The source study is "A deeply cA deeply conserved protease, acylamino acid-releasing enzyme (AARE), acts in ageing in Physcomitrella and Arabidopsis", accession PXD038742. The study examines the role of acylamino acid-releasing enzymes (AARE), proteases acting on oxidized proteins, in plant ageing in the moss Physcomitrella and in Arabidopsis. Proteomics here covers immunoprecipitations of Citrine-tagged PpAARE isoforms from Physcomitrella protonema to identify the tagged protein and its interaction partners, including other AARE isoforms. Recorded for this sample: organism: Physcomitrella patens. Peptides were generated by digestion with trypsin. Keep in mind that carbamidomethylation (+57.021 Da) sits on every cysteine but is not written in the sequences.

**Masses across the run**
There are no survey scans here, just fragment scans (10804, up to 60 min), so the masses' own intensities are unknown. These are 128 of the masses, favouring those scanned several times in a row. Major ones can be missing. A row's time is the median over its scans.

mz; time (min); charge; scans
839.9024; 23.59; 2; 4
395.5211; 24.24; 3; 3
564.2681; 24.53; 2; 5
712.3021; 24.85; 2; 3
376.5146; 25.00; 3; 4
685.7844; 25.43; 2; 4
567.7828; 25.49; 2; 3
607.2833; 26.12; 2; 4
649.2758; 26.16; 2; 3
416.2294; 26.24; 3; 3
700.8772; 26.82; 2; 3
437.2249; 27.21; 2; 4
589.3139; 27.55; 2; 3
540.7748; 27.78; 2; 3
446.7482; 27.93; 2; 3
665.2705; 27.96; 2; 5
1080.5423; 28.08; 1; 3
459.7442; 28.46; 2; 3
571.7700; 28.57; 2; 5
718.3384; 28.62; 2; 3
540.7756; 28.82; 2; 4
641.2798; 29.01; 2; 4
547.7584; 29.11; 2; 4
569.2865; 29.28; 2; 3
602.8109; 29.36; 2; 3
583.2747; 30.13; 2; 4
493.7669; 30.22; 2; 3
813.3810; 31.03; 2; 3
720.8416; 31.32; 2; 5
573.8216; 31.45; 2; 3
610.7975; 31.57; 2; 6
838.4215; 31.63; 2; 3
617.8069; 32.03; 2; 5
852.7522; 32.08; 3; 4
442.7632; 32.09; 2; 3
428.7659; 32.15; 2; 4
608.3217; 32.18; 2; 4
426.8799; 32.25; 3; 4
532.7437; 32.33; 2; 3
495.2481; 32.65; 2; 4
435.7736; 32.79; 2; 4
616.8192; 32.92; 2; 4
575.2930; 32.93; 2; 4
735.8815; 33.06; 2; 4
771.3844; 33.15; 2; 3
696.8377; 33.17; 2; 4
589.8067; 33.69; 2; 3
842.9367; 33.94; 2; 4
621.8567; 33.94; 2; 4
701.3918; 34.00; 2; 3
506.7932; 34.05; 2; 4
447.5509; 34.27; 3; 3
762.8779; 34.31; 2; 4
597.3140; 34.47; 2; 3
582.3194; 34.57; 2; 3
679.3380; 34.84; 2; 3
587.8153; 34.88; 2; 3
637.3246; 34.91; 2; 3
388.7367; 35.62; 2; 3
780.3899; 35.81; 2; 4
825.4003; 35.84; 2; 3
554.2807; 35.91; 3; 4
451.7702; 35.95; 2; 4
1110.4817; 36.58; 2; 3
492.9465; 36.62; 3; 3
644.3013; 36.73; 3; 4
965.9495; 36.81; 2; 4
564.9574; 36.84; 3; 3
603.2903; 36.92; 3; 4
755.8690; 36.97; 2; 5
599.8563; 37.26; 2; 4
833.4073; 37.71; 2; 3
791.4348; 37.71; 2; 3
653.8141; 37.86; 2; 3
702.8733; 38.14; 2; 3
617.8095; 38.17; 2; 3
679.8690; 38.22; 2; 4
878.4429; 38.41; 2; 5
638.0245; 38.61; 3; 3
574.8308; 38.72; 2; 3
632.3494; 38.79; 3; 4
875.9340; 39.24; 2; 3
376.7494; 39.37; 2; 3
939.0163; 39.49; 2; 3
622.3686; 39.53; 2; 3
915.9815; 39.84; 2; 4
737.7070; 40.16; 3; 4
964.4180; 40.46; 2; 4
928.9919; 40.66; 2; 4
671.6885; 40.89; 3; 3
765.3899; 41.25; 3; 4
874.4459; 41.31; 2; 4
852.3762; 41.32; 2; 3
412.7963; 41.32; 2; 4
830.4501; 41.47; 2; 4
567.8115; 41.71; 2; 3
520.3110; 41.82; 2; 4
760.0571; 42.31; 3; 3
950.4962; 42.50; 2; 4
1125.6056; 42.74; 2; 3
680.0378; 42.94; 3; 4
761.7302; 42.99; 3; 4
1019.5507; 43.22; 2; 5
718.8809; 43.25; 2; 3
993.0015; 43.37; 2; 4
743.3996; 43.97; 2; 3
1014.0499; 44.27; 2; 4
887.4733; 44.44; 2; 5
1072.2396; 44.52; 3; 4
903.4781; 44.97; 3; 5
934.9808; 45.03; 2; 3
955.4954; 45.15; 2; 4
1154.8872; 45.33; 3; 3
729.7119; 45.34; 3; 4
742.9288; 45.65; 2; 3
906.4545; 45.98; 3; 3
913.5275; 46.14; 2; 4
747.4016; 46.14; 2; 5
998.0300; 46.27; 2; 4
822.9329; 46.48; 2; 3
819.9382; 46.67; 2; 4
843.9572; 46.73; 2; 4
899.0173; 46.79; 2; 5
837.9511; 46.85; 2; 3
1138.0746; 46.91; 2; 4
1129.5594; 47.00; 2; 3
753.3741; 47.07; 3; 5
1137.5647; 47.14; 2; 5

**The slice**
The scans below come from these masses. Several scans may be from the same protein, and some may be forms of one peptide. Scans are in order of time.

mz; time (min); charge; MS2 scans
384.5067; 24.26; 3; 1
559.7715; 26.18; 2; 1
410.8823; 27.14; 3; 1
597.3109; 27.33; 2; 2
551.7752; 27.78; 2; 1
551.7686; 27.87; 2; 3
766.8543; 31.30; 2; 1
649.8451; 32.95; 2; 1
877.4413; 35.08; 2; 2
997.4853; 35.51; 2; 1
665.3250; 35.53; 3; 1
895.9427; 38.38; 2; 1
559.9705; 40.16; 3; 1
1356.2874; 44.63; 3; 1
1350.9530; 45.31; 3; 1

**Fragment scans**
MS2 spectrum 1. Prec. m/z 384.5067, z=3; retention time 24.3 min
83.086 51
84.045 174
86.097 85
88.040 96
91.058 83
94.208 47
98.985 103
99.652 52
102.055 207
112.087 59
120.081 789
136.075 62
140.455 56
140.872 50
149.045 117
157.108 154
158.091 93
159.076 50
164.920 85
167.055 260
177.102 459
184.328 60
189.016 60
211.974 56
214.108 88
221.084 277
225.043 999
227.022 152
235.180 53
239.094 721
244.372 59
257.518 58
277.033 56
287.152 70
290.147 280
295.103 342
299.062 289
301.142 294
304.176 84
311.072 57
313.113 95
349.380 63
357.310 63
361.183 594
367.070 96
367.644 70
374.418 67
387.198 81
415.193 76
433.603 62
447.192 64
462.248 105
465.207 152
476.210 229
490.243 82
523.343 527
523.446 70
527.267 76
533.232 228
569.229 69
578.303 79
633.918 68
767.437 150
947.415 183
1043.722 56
Peptide call: GFREEGDADR
Probability correct: 0.90
Source protein: RNA-binding protein 8A (LOC112284639, A0A2K1KA33, Physcomitrium patens)
Assigned peaks:
mz,ion
120.08,F immonium
361.18,y3
177.10,a2
301.14,b5-H2O²⁺
290.15,y2
476.21,y4
533.23,y5
102.06,E immonium
947.42,y8
84.05,E-H2O immonium
157.11,y1-H2O
465.21,y8-H2O²⁺
462.25,a4
88.04,D immonium
158.09,y1-NH3
490.24,b4
415.19,int(REE)
112.09,R-NH3 immonium

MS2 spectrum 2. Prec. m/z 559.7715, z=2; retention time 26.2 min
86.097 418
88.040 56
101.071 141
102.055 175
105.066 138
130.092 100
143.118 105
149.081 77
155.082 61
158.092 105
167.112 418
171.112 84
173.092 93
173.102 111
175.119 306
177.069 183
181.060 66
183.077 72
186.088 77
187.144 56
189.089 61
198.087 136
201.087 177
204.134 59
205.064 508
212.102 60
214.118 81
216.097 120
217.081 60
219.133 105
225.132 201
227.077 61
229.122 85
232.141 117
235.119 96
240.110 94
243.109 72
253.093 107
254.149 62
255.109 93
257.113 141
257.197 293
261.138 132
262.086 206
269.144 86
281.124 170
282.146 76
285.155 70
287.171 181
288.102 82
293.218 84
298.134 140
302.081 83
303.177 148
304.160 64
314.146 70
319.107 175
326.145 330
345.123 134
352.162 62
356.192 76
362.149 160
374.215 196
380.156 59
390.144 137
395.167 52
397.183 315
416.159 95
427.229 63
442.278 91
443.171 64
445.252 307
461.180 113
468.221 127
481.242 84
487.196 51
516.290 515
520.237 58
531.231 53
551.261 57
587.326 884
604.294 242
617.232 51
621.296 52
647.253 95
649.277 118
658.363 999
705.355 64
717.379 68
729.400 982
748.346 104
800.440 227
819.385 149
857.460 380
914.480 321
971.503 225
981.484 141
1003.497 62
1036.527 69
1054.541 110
Peptide call: M(+15.99)GGGAAAAAAAAGR
Probability correct: 0.99
Source protein: RNA-binding protein 8A (LOC112284639, A0A2K1KA33, Physcomitrium patens)
Assigned peaks:
mz,ion
658.36,y8
729.40,y9
587.33,y7
516.29,y6
205.06,b2
857.46,y11
326.15,b5-CH4SO
914.48,y12
397.18,b6-CH4SO
445.25,y5
175.12,y1
800.44,y10
971.50,y13
262.09,b3
374.22,y4
177.07,a2
319.11,b4
362.15,a5
303.18,y3
390.14,b5
198.09,b3-CH4SO
468.22,b7-CH4SO
232.14,y2
461.18,b6
158.09,y1-NH3
255.11,b4-CH4SO
214.12,int(AAA)
186.09,int(GGA)
243.11,int(GGGA)
285.16,int(AAAA)
443.17,b6-H2O
551.26,precursor-NH3²⁺

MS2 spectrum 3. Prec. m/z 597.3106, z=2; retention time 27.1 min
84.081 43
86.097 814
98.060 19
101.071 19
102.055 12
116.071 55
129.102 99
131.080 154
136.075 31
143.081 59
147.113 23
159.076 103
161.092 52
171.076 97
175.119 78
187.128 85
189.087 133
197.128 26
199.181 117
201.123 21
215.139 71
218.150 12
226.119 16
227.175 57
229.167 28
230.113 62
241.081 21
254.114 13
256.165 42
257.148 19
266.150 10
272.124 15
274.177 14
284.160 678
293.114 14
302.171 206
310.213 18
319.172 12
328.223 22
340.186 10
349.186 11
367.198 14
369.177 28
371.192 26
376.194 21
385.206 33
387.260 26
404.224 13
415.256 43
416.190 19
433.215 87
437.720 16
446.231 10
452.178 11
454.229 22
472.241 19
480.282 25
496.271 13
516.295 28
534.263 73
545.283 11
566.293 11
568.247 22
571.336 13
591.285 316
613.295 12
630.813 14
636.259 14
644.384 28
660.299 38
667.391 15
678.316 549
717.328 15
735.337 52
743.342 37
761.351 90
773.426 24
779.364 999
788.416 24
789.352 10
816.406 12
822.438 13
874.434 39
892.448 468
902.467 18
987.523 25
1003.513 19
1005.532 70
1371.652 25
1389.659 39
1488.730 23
Peptide call: STIITSGTGGGSR
Probability correct: 0.99
Source protein: RNA-binding protein 8A (LOC112284639, A0A2K1KA33, Physcomitrium patens)
Assigned peaks:
mz,ion
779.36,y9
86.10,L/I immonium
284.16,b3-H2O
678.32,y8
892.45,y10
591.29,y7
302.17,b3
131.08,int(GT-CO)
189.09,b2
199.18,int(II-CO)
159.08,int(GT)
171.08,b2-H2O
761.35,y9-H2O
433.22,y5
175.12,y1
534.26,y6
215.14,int(TI)
1005.53,y11
227.18,int(II)
161.09,a2
415.26,b4
874.43,y10-H2O
660.30,y8-H2O
387.26,a4
197.13,int(TI-H2O)
987.52,y11-H2O
328.22,int(TII)
376.19,y4
416.19,y5-NH3
310.21,int(TII-H2O)
437.72,y10-H2O²⁺
274.18,a3
319.17,y3
545.28,y12-NH3²⁺

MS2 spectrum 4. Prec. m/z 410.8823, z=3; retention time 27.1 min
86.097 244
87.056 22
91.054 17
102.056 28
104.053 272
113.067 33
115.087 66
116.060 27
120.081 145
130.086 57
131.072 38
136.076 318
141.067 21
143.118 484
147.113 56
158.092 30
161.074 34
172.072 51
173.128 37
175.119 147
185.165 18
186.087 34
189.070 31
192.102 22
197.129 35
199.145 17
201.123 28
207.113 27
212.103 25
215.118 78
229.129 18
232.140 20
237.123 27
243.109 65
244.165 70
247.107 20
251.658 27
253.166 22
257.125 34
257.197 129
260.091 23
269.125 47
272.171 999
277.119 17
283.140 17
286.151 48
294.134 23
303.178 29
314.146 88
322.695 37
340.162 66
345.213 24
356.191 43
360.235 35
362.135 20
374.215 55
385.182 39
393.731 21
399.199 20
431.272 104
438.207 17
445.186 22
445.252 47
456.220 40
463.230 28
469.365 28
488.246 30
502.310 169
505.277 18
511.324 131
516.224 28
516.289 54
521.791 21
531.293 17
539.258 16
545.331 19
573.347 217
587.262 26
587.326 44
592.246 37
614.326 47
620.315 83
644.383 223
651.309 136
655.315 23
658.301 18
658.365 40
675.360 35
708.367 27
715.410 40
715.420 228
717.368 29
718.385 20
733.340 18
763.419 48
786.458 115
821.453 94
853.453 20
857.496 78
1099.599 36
Peptide call: MGGGAAAAAAAAGRK
Probability correct: 0.99
Source protein: RNA-binding protein 8A (LOC112284639, A0A2K1KA33, Physcomitrium patens)
Assigned peaks:
mz,ion
104.05,M immonium
715.42,y8
644.38,y7
573.35,y6
502.31,y5
786.46,y9
431.27,y4
857.50,y10
243.11,int(GGGA)
130.09,y1-NH3
147.11,y1
172.07,int(GGG)
322.70,y7²⁺
1099.60,y14
360.24,y3
257.13,int(GGAA)
161.07,a2
186.09,int(GGA)
189.07,b2
516.22,b7
251.66,y5²⁺
587.26,b8
445.19,b6
521.79,y13²⁺
393.73,y9²⁺
658.30,b9

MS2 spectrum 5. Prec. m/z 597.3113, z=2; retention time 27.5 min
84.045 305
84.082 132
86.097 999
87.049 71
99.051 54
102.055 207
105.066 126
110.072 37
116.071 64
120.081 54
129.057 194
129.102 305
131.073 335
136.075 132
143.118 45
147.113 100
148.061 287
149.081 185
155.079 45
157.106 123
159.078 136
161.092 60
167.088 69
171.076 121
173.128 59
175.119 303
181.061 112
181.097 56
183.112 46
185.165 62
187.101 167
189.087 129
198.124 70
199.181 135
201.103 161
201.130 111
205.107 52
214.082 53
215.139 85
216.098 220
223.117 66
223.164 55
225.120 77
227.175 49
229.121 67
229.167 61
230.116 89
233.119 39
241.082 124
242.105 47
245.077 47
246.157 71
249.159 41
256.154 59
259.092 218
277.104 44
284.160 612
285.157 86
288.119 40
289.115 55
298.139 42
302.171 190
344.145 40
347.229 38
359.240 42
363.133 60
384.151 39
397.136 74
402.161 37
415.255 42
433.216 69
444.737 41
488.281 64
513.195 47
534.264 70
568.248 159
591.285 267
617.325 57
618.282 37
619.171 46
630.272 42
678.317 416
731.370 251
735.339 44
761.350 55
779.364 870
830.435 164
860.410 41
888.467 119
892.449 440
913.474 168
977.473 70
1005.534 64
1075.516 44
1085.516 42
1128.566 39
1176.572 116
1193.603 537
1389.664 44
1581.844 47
The same precursor as scan 3 and at about the same time. Recurring here: that scan's y1, y5, y6, y7, y8, y9, y10 and y11.
Peptide call: STIITSGTGGGSR
Probability correct: 0.99
Source protein: RNA-binding protein 8A (LOC112284639, A0A2K1KA33, Physcomitrium patens)
Assigned peaks:
mz,ion
86.10,L/I immonium
779.36,y9
284.16,b3-H2O
892.45,y10
678.32,y8
175.12,y1
591.29,y7
216.10,int(GTG)
302.17,b3
189.09,b2
171.08,b2-H2O
534.26,y6
433.22,y5
1005.53,y11
161.09,a2
761.35,y9-H2O
415.26,b4

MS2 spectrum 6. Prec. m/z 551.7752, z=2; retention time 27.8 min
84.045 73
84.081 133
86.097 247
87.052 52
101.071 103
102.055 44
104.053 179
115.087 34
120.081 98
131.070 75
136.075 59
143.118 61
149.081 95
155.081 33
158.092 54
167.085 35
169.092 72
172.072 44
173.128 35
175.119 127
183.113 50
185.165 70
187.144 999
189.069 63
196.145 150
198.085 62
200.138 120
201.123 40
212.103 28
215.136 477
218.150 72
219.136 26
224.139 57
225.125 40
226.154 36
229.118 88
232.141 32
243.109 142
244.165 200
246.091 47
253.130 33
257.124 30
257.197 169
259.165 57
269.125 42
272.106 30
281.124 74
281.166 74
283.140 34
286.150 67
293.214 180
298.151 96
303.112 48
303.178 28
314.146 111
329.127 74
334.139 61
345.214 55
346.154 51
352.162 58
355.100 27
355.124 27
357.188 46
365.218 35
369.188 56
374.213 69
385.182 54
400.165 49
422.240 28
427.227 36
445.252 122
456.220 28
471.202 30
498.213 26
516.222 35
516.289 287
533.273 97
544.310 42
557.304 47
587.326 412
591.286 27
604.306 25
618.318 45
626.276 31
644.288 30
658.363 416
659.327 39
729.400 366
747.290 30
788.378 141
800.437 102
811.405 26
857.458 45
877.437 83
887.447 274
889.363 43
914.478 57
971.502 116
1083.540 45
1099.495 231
Against scan 2, the neutral mass is about 15.99 Da lighter. Recurring here: that scan's y6, y7, y8, y9, y10, y11, y12 and y13. Moved by the same mass: scan 2's b2 to 189.07, b3 to 246.09, b4 to 303.11.
Peptide call: MGGGAAAAAAAAGR
Probability correct: 0.99
Source protein: RNA-binding protein 8A (LOC112284639, A0A2K1KA33, Physcomitrium patens)
Assigned peaks:
mz,ion
658.36,y8
587.33,y7
729.40,y9
516.29,y6
104.05,M immonium
243.11,int(GGGA)
175.12,y1
445.25,y5
971.50,y13
800.44,y10
374.21,y4
286.15,y3-NH3
189.07,b2
914.48,y12
158.09,y1-NH3
303.11,b4
246.09,b3
357.19,y4-NH3
857.46,y11
172.07,int(GGG)
516.22,b7
232.14,y2
257.12,int(GGAA)
303.18,y3
498.21,b7-H2O
Likely co-fragmented peptide: TLVEDQATPK (2+), giving y2 244.17, y3 345.21, y5 544.31, y7 788.38, y8 887.45

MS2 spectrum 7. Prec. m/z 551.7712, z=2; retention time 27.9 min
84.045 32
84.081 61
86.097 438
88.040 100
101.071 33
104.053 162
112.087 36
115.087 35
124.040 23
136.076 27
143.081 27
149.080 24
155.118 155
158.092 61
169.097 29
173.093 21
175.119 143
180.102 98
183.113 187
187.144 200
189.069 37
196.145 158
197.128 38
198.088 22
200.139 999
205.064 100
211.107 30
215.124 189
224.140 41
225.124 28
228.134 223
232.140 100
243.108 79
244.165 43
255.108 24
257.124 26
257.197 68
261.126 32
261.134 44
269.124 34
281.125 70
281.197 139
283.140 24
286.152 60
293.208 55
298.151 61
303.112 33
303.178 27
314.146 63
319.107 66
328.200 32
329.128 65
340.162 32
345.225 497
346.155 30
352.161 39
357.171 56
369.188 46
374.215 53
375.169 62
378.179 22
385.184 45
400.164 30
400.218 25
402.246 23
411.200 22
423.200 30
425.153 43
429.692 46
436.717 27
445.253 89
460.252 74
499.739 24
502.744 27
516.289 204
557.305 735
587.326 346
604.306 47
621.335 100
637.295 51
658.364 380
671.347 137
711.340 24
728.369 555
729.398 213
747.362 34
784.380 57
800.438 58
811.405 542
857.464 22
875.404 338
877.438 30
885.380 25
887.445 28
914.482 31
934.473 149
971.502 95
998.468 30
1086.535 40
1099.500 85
The same precursor as scan 6 and at about the same time. The peaks in common include scan 6's y6, y7, y8, y9, y10, y11, y12 and y13.
Peptide call: MGGGAAAAAAAAGR
Probability correct: 0.90
Source protein: RNA-binding protein 8A (LOC112284639, A0A2K1KA33, Physcomitrium patens)
Assigned peaks:
mz,ion
658.36,y8
587.33,y7
729.40,y9
516.29,y6
104.05,M immonium
175.12,y1
232.14,y2
971.50,y13
445.25,y5
158.09,y1-NH3
286.15,y3-NH3
800.44,y10
374.22,y4
189.07,b2
112.09,R-NH3 immonium
303.11,b4
914.48,y12
303.18,y3
857.46,y11
Likely co-fragmented peptide: NIM(+15.99)GNPDLGR (2+), giving b2 228.13, y3 345.23, b3 375.17, y4 460.25, y5 557.31, y6 671.35, y7 728.37, y8 875.40

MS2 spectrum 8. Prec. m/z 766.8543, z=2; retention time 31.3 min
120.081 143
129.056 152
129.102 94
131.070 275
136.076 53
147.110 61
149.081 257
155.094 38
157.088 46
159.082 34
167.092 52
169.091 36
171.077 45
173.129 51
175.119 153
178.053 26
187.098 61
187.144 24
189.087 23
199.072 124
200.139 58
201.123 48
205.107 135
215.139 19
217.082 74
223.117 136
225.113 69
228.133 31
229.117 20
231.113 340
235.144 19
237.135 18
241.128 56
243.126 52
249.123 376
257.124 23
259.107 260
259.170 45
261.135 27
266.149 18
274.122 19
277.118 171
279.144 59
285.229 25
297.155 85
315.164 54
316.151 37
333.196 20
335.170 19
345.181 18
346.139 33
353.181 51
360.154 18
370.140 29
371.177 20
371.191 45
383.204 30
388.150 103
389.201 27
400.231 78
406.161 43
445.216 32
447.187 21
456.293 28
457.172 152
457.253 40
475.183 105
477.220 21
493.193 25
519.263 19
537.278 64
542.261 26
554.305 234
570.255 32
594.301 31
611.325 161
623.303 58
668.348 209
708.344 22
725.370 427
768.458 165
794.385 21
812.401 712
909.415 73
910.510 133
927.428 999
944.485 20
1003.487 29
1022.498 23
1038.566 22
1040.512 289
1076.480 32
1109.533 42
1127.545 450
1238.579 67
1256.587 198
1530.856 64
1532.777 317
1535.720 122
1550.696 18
Peptide call: EFESLDSGGGPGPQR
Probability correct: 0.99
Source protein: RNA-binding protein 8A (LOC112284639, A0A2K1KA33, Physcomitrium patens)
Assigned peaks:
mz,ion
927.43,y10
812.40,y9
1127.55,y12
725.37,y8
249.12,a2
1040.51,y11
259.11,b2-H2O
554.31,y5
668.35,y7
1256.59,y13
277.12,b2
611.33,y6
175.12,y1
120.08,F immonium
199.07,int(ES-H2O)
475.18,b4-H2O
388.15,b3-H2O
400.23,y3
217.08,int(ES)
909.42,y10-H2O
1238.58,y13-H2O
537.28,y5-NH3
173.13,int(SL-CO)
201.12,int(SL)
406.16,b3
1109.53,y12-H2O
457.25,y4
316.15,int(SLD)
594.30,y6-NH3
383.20,y3-NH3
493.19,b4
189.09,int(ES-CO)
1022.50,y11-H2O
708.34,y8-NH3
794.39,y9-H2O
229.12,int(LD)

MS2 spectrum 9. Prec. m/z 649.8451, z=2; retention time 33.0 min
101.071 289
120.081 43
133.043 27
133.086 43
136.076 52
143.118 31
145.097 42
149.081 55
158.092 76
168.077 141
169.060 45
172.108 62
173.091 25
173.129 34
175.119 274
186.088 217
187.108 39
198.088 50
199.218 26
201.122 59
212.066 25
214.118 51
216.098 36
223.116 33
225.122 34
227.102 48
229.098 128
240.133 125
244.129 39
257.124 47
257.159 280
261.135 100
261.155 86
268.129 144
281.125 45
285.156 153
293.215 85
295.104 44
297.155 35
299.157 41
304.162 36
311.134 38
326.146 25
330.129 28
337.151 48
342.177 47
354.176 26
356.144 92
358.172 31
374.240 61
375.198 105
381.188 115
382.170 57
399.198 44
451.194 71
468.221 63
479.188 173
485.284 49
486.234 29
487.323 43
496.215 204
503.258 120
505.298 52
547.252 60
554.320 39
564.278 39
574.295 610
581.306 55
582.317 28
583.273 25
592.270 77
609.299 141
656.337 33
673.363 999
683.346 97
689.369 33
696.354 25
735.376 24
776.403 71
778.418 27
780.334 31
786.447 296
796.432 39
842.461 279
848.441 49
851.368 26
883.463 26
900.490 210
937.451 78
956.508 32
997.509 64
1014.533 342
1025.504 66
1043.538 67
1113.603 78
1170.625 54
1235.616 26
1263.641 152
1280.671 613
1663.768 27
Peptide call: QGVNNIVAQAER
Probability correct: 0.99
Source protein: Uncharacterized protein (LOC112295354, A9RMS1, Physcomitrium patens)
Assigned peaks:
mz,ion
673.36,y6
574.30,y5
1014.53,y9
786.45,y7
101.07,a1
257.16,a3
175.12,y1
186.09,b2
900.49,y8
496.22,b5-NH3
285.16,b3
268.13,b3-NH3
168.08,b2-H2O
609.30,b6-NH3
503.26,y4
381.19,b4-H2O
375.20,y3
1113.60,y10
158.09,a2
997.51,y9-NH3
382.17,b4-NH3
1170.63,y11
214.12,int(VN)
342.18,int(NNI)
169.06,b2-NH3
399.20,b4
796.43,b8
304.16,y2
656.34,y6-NH3
358.17,y3-NH3
486.23,y4-NH3
778.42,b8-H2O
883.46,y8-NH3
Likely co-fragmented peptide: GAQSNPEELLNK (2+), giving b3 257.12, y2 261.16, y3 374.24, y4 487.32, y7 842.46, y8 956.51, y9 1043.54

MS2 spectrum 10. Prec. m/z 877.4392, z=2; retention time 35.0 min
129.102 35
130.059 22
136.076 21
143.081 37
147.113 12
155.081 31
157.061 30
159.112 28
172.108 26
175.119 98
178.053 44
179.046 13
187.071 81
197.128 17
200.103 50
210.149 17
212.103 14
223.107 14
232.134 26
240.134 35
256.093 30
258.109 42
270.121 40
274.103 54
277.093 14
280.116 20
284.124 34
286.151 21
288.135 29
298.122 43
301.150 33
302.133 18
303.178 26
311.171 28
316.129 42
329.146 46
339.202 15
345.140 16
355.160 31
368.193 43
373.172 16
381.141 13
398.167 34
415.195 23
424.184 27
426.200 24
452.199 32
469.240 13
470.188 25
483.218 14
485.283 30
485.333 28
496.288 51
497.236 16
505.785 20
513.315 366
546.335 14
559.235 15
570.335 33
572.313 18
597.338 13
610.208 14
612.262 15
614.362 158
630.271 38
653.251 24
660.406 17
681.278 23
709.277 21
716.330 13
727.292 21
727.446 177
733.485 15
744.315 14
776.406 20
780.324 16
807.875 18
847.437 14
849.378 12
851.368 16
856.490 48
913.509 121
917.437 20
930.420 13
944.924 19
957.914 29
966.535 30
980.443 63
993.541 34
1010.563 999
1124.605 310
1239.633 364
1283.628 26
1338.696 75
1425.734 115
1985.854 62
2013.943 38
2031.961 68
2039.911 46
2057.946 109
Peptide call: AAGESVDNPGELTPLQR
Probability correct: 0.99
Source protein: Rhodanese domain-containing protein (LOC112282921, A0A7I4DPW0, Physcomitrium patens)
Assigned peaks:
mz,ion
1010.56,y9
513.32,y4
1239.63,y11
1124.61,y10
727.45,y6
614.36,y5
913.51,y8
1425.73,y13
175.12,y1
187.07,int(GE)
1338.70,y12
274.10,int(GES)
496.29,y4-NH3
200.10,b3
856.49,y7
329.15,b4
258.11,int(AGE)
630.27,b7
143.08,b2
398.17,b5-H2O
993.54,y9-NH3
284.12,int(PGE)
301.15,a4
155.08,int(PG)
256.09,int(GES-H2O)
172.11,a3
303.18,y2
426.20,int(VDNP)
727.29,b8-NH3
286.15,y2-NH3
505.79,y9²⁺
302.13,int(SVD)
345.14,int(AGES)
497.24,b6-H2O
373.17,int(GESV)
339.20,int(PLQ)
612.26,b7-H2O
744.32,b8
212.10,int(NP)
597.34,y5-NH3

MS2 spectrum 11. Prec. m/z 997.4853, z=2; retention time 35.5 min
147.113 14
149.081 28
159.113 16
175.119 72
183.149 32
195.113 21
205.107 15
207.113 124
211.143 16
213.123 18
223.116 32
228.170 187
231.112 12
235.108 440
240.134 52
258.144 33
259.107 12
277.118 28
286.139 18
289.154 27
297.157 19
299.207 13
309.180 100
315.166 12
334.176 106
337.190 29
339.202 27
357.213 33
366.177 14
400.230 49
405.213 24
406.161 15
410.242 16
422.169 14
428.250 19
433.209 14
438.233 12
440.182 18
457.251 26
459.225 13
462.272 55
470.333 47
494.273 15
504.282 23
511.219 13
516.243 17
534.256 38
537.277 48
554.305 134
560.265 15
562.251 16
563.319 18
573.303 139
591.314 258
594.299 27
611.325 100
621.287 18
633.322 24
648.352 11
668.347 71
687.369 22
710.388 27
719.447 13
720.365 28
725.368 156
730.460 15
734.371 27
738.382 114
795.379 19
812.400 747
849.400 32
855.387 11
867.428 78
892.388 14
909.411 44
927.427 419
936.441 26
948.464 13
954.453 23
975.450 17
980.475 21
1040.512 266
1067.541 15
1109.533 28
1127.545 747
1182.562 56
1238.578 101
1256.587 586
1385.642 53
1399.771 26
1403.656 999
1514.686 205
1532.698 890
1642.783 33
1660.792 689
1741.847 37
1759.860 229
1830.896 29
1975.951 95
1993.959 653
Compared with scan 8, this peptide measures about 461.26 Da heavier. Shared peaks include that scan's y6, y7, y8, y9, y10, y11, y12 and y13. Moved by the same mass: that scan's b2 to 738.38 (b6 here), b3 to 867.43 (b7 here), b4 to 954.45 (b8 here).
Peptide call: YAVKEFESLDSGGGPGPQR
Probability correct: 0.99
Source protein: RNA-binding protein 8A (LOC112284639, A0A2K1KA33, Physcomitrium patens)
Assigned peaks:
mz,ion
1403.66,y14
1532.70,y15
812.40,y9
1127.55,y12
1660.79,y16
1993.96,precursor
1256.59,y13
235.11,b2
927.43,y10
1040.51,y11
591.31,b5
1759.86,y17
1514.69,y15-H2O
228.17,int(VK)
725.37,y8
573.30,b5-H2O
554.31,y5
207.11,a2
738.38,b6
334.18,b3
1238.58,y13-H2O
611.33,y6
867.43,b7
175.12,y1
668.35,y7
1182.56,b10
462.27,b4
1385.64,y14-H2O
240.13,int(KE-H2O)
400.23,y3
537.28,y5-NH3
909.41,y10-H2O
534.26,int(KEFE)
1741.85,y17-H2O
1642.78,y16-H2O
357.21,int(VKE)
258.14,int(KE)
1830.90,y18
1109.53,y12-H2O
277.12,int(EF)
720.37,b6-H2O
710.39,a6
339.20,int(VKE-H2O)
594.30,y6-NH3
457.25,y4
936.44,b8-H2O
405.21,int(KEF)
504.28,int(VKEF)
954.45,b8
428.25,int(AVKE)
795.38,y9-NH3
563.32,a5
406.16,int(EFE)
1067.54,b9
299.21,int(AVK)
259.11,int(EF-H2O)

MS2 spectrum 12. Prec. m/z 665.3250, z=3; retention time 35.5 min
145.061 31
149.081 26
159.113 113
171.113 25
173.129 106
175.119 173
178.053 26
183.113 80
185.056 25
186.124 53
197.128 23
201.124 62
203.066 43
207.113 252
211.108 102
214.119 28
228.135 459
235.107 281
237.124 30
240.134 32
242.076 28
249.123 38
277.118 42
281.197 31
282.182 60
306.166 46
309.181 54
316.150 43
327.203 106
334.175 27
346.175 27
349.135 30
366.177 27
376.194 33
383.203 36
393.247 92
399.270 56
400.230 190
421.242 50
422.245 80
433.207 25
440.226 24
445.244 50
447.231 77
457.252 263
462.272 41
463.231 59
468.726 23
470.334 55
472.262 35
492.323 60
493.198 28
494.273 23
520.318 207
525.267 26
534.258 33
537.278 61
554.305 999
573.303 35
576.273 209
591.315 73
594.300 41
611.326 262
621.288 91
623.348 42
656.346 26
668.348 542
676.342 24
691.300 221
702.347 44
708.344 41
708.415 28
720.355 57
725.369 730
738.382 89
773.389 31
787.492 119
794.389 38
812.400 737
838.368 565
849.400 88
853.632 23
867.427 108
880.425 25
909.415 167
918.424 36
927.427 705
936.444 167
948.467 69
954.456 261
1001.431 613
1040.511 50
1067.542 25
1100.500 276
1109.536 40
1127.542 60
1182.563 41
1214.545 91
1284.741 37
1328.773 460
Same neutral mass as scan 11, in a different charge state and at about the same time. The peaks in common include scan 11's y5, y6, y7, y8, y9, y10, y11 and y12.
Peptide call: YAVKEFESLDSGGGPGPQR
Probability correct: 0.99
Source protein: RNA-binding protein 8A (LOC112284639, A0A2K1KA33, Physcomitrium patens)
Assigned peaks:
mz,ion
554.31,y5
812.40,y9
725.37,y8
927.43,y10
668.35,y7
235.11,b2
457.25,y4
611.33,y6
954.46,b8
207.11,a2
400.23,y3
175.12,y1
936.44,b8-H2O
909.42,y10-H2O
867.43,b7
173.13,int(SL-CO)
738.38,b6
183.11,int(SL-H2O)
591.32,b5
201.12,int(SL)
537.28,y5-NH3
1127.54,y12
445.24,b4-NH3
1040.51,y11
306.17,y6²⁺
203.07,int(DS)
316.15,int(SLD)
277.12,int(EF)
594.30,y6-NH3
1182.56,b10
708.34,y8-NH3
462.27,b4
1109.54,y12-H2O
249.12,int(EF-CO)
794.39,y9-H2O
383.20,y3-NH3
573.30,b5-H2O
534.26,int(KEFE)
145.06,int(SG)
334.18,b3
525.27,b9-H2O²⁺
185.06,int(DS-H2O)
880.43,y17²⁺
1067.54,b9
171.11,int(AV)
440.23,y4-NH3
468.73,b8-H2O²⁺
Likely co-fragmented peptide: INVYFDEASGGR (2+), giving b2 228.14, b3 327.20, y4 376.19, y5 447.23, y6 576.27, y7 691.30, y8 838.37, y9 1001.43, y10 1100.50, y11 1214.55

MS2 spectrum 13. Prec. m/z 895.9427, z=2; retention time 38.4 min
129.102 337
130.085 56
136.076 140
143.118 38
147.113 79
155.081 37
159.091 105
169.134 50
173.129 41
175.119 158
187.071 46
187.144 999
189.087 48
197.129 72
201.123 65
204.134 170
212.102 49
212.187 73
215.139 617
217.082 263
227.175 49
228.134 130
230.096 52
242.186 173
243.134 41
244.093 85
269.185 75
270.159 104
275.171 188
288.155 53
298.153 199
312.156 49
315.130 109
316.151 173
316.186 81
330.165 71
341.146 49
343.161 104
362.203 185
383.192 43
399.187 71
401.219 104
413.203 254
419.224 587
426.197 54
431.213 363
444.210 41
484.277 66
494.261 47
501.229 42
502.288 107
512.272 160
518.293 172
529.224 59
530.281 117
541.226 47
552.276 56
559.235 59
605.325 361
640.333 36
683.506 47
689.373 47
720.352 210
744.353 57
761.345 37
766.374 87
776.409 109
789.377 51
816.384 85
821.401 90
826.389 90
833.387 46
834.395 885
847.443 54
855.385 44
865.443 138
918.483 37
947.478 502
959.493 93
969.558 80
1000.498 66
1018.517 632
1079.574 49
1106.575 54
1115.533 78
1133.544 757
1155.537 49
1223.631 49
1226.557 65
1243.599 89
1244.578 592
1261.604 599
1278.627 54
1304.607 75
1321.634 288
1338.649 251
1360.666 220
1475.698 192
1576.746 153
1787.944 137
Peptide call: TLTDVQDAINDSVGSAGK
Probability correct: 0.99
Source protein: Rhodanese domain-containing protein (LOC112282921, A0A7I4DPW0, Physcomitrium patens)
Assigned peaks:
mz,ion
187.14,a2
834.40,y9
1133.54,y12
1018.52,y11
215.14,b2
1261.60,y13
1244.58,y13-NH3
419.22,y5
947.48,y10
431.21,b4
605.33,y7
129.10,y1-H2O
217.08,int(TD)
413.20,b4-H2O
1360.67,y14
720.35,y8
1475.70,y15
275.17,y3
362.20,y4
316.15,int(TDV)
518.29,y6
204.13,y2
512.27,b5-H2O
1576.75,y16
228.13,int(VQ)
530.28,b5
315.13,int(QDA)
502.29,a5
343.16,int(DVQ)
826.39,b8-H2O
1243.60,y13-H2O
244.09,int(QD)
816.38,y9-H2O
316.19,b3
147.11,y1
1115.53,y12-H2O
197.13,b2-H2O
330.17,int(LTD)
1000.50,y11-H2O
130.09,y1-NH3
312.16,int(LTD-H2O)
189.09,int(TD-CO)
187.07,int(DA)
444.21,int(TDVQ)
640.33,b6-H2O

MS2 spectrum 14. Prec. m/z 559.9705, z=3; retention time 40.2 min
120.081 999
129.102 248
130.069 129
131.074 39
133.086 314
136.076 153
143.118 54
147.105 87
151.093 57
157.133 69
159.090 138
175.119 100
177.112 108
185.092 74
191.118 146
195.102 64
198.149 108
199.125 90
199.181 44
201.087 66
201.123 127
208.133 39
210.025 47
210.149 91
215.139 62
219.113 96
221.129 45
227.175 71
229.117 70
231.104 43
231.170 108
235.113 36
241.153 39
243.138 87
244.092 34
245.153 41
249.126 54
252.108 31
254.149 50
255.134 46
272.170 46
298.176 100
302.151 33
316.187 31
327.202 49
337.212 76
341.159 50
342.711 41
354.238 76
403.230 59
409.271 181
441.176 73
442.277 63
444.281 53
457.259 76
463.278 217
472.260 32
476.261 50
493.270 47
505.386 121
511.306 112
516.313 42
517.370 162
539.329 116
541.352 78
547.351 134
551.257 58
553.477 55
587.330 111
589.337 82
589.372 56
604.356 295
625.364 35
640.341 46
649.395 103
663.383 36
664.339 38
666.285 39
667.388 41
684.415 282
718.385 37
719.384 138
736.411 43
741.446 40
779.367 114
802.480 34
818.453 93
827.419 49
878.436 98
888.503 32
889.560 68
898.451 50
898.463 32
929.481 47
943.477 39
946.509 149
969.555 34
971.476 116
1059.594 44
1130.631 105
Peptide call: FATVEAIQVDGPFRK
Probability correct: 0.98
Source protein: Rhodanese domain-containing protein (LOC112282921, A0A7I4DPW0, Physcomitrium patens)
Assigned peaks:
mz,ion
120.08,F immonium
604.36,y5
129.10,y1-H2O
946.51,y8
191.12,a2
719.38,y6
587.33,y5-NH3
1130.63,y10
219.11,b2
818.45,y7
929.48,y8-NH3
1059.59,y9
302.15,b3-H2O

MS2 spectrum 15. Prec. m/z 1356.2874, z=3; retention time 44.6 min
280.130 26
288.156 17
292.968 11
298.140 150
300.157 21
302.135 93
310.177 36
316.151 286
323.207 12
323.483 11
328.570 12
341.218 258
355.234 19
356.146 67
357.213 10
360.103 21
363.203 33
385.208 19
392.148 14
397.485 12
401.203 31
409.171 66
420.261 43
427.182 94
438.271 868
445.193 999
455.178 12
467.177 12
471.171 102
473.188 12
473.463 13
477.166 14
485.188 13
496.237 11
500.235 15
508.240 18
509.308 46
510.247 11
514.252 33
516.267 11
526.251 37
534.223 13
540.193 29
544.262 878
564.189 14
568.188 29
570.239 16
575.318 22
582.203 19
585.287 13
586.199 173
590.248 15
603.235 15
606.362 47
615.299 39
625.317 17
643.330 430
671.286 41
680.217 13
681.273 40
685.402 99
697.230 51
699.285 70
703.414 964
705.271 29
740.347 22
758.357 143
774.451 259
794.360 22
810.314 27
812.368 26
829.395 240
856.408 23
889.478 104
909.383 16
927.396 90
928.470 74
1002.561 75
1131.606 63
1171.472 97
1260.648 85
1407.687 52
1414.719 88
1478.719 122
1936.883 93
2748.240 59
Peptide call: (+42.01)-TTAEVVDAVDFEPEEDDLLDEDVAM(+15.99)EELDAPPAPPPK
Probability correct: 0.99
Source protein: RNA-binding protein 8A (LOC112284639, A0A2K1KA33, Physcomitrium patens)
Assigned peaks:
mz,ion
445.19,b4
703.41,y7
544.26,b5
438.27,y4
643.33,b6
316.15,b3
774.45,y8
341.22,y3
829.40,b8
586.20,int(PEEDD)
298.14,b3-H2O
758.36,b7
1478.72,y14
889.48,y9
471.17,int(PEED)
427.18,b4-H2O
1936.88,y18
302.14,int(TAE)
1414.72,y14-CH4SO
1260.65,y12
1002.56,y10
928.47,b9
699.29,int(PEEDDL)
356.15,int(EPE)
1131.61,y11
2748.24,y25
1407.69,y13
606.36,y6
509.31,y5
420.26,y4-H2O
526.25,b5-H2O
363.20,int(PPAP)
401.20,int(TAEV)
740.35,b7-H2O
300.16,int(AEV)
360.10,int(EDD)
385.21,int(VVDA)
288.16,a3
625.32,b6-H2O
477.17,int(AM(+15.99)EE)
392.15,int(DFE)
485.19,int(EPEE)
473.19,int(EDDL)
323.21,y3-H2O
516.27,a5

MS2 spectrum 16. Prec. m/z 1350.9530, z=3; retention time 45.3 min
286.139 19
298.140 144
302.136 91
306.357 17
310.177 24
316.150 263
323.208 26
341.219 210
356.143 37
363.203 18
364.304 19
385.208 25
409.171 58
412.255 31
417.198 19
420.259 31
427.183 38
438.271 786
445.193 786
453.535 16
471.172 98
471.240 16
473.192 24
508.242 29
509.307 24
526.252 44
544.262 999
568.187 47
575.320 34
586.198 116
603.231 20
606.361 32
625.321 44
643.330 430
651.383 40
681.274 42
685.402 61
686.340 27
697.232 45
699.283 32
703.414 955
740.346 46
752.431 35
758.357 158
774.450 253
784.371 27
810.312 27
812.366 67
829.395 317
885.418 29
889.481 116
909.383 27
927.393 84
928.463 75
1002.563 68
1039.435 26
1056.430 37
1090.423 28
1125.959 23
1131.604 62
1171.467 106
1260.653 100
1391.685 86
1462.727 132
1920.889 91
Relative to scan 15, the neutral mass is about 16.00 Da lighter. Shared peaks include scan 15's y5, y6, y7, y8, y9, y10, y11 and y12. Moved by the same mass: scan 15's y13 to 1391.69, y14 to 1462.73, y18 to 1920.89.
Peptide call: (+42.01)-TTAEVVDAVDFEPEEDDLLDEDVAMEELDAPPAPPPK
Probability correct: 0.99
Source protein: RNA-binding protein 8A (LOC112284639, A0A2K1KA33, Physcomitrium patens)
Assigned peaks:
mz,ion
544.26,b5
703.41,y7
438.27,y4
445.19,b4
643.33,b6
829.40,b8
316.15,b3
774.45,y8
341.22,y3
758.36,b7
298.14,b3-H2O
1462.73,y14
889.48,y9
586.20,int(PEEDD)
1260.65,y12
471.17,int(PEED)
302.14,int(TAE)
1920.89,y18
1391.69,y13
928.46,b9
1002.56,y10
1131.60,y11
740.35,b7-H2O
526.25,b5-H2O
625.32,b6-H2O
427.18,b4-H2O
356.14,int(EPE)
699.28,int(PEEDDL)
606.36,y6
420.26,y4-H2O
323.21,y3-H2O
385.21,int(VVDA)
473.19,int(EDDL)
509.31,y5
417.20,a4
286.14,int(VDA)
363.20,int(PPAP)

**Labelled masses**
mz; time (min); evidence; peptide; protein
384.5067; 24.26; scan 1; GFREEGDADR; RNA-binding protein 8A (A0A2K1KA33)
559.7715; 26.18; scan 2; M(+15.99)GGGAAAAAAAAGR; RNA-binding protein 8A (A0A2K1KA33)
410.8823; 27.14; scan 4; MGGGAAAAAAAAGRK; RNA-binding protein 8A (A0A2K1KA33)
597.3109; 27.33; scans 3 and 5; STIITSGTGGGSR; RNA-binding protein 8A (A0A2K1KA33)
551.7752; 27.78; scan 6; MGGGAAAAAAAAGR; RNA-binding protein 8A (A0A2K1KA33)
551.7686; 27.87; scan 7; MGGGAAAAAAAAGR; RNA-binding protein 8A (A0A2K1KA33)
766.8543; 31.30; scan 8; EFESLDSGGGPGPQR; RNA-binding protein 8A (A0A2K1KA33)
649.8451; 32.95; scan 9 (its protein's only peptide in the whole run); QGVNNIVAQAER; Uncharacterized protein (A9RMS1) (rests on one peptide)
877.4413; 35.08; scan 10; AAGESVDNPGELTPLQR; Rhodanese domain-containing protein (A0A7I4DPW0)
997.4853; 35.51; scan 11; YAVKEFESLDSGGGPGPQR; RNA-binding protein 8A (A0A2K1KA33)
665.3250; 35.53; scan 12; YAVKEFESLDSGGGPGPQR; RNA-binding protein 8A (A0A2K1KA33)
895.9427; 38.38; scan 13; TLTDVQDAINDSVGSAGK; Rhodanese domain-containing protein (A0A7I4DPW0)
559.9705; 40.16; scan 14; FATVEAIQVDGPFRK; Rhodanese domain-containing protein (A0A7I4DPW0)
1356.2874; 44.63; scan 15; (+42.01)-TTAEVVDAVDFEPEEDDLLDEDVAM(+15.99)EELDAPPAPPPK; RNA-binding protein 8A (A0A2K1KA33)
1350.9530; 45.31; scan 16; (+42.01)-TTAEVVDAVDFEPEEDDLLDEDVAMEELDAPPAPPPK; RNA-binding protein 8A (A0A2K1KA33)

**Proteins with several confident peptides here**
- Scans 1, 2, 3, 4, 5, 6, 7, 8, 11, 12, 15 and 16: 7 peptides of RNA-binding protein 8A (LOC112284639, A0A2K1KA33, Physcomitrium patens). These scans cover residues 2-38, 41-68, 73-82 and 86-104 of its 215 residues.
- Scans 10, 13 and 14: 3 peptides of Rhodanese domain-containing protein (LOC112282921, A0A7I4DPW0, Physcomitrium patens). These scans cover residues 193-209, 252-269 and 485-499 of its 765 residues.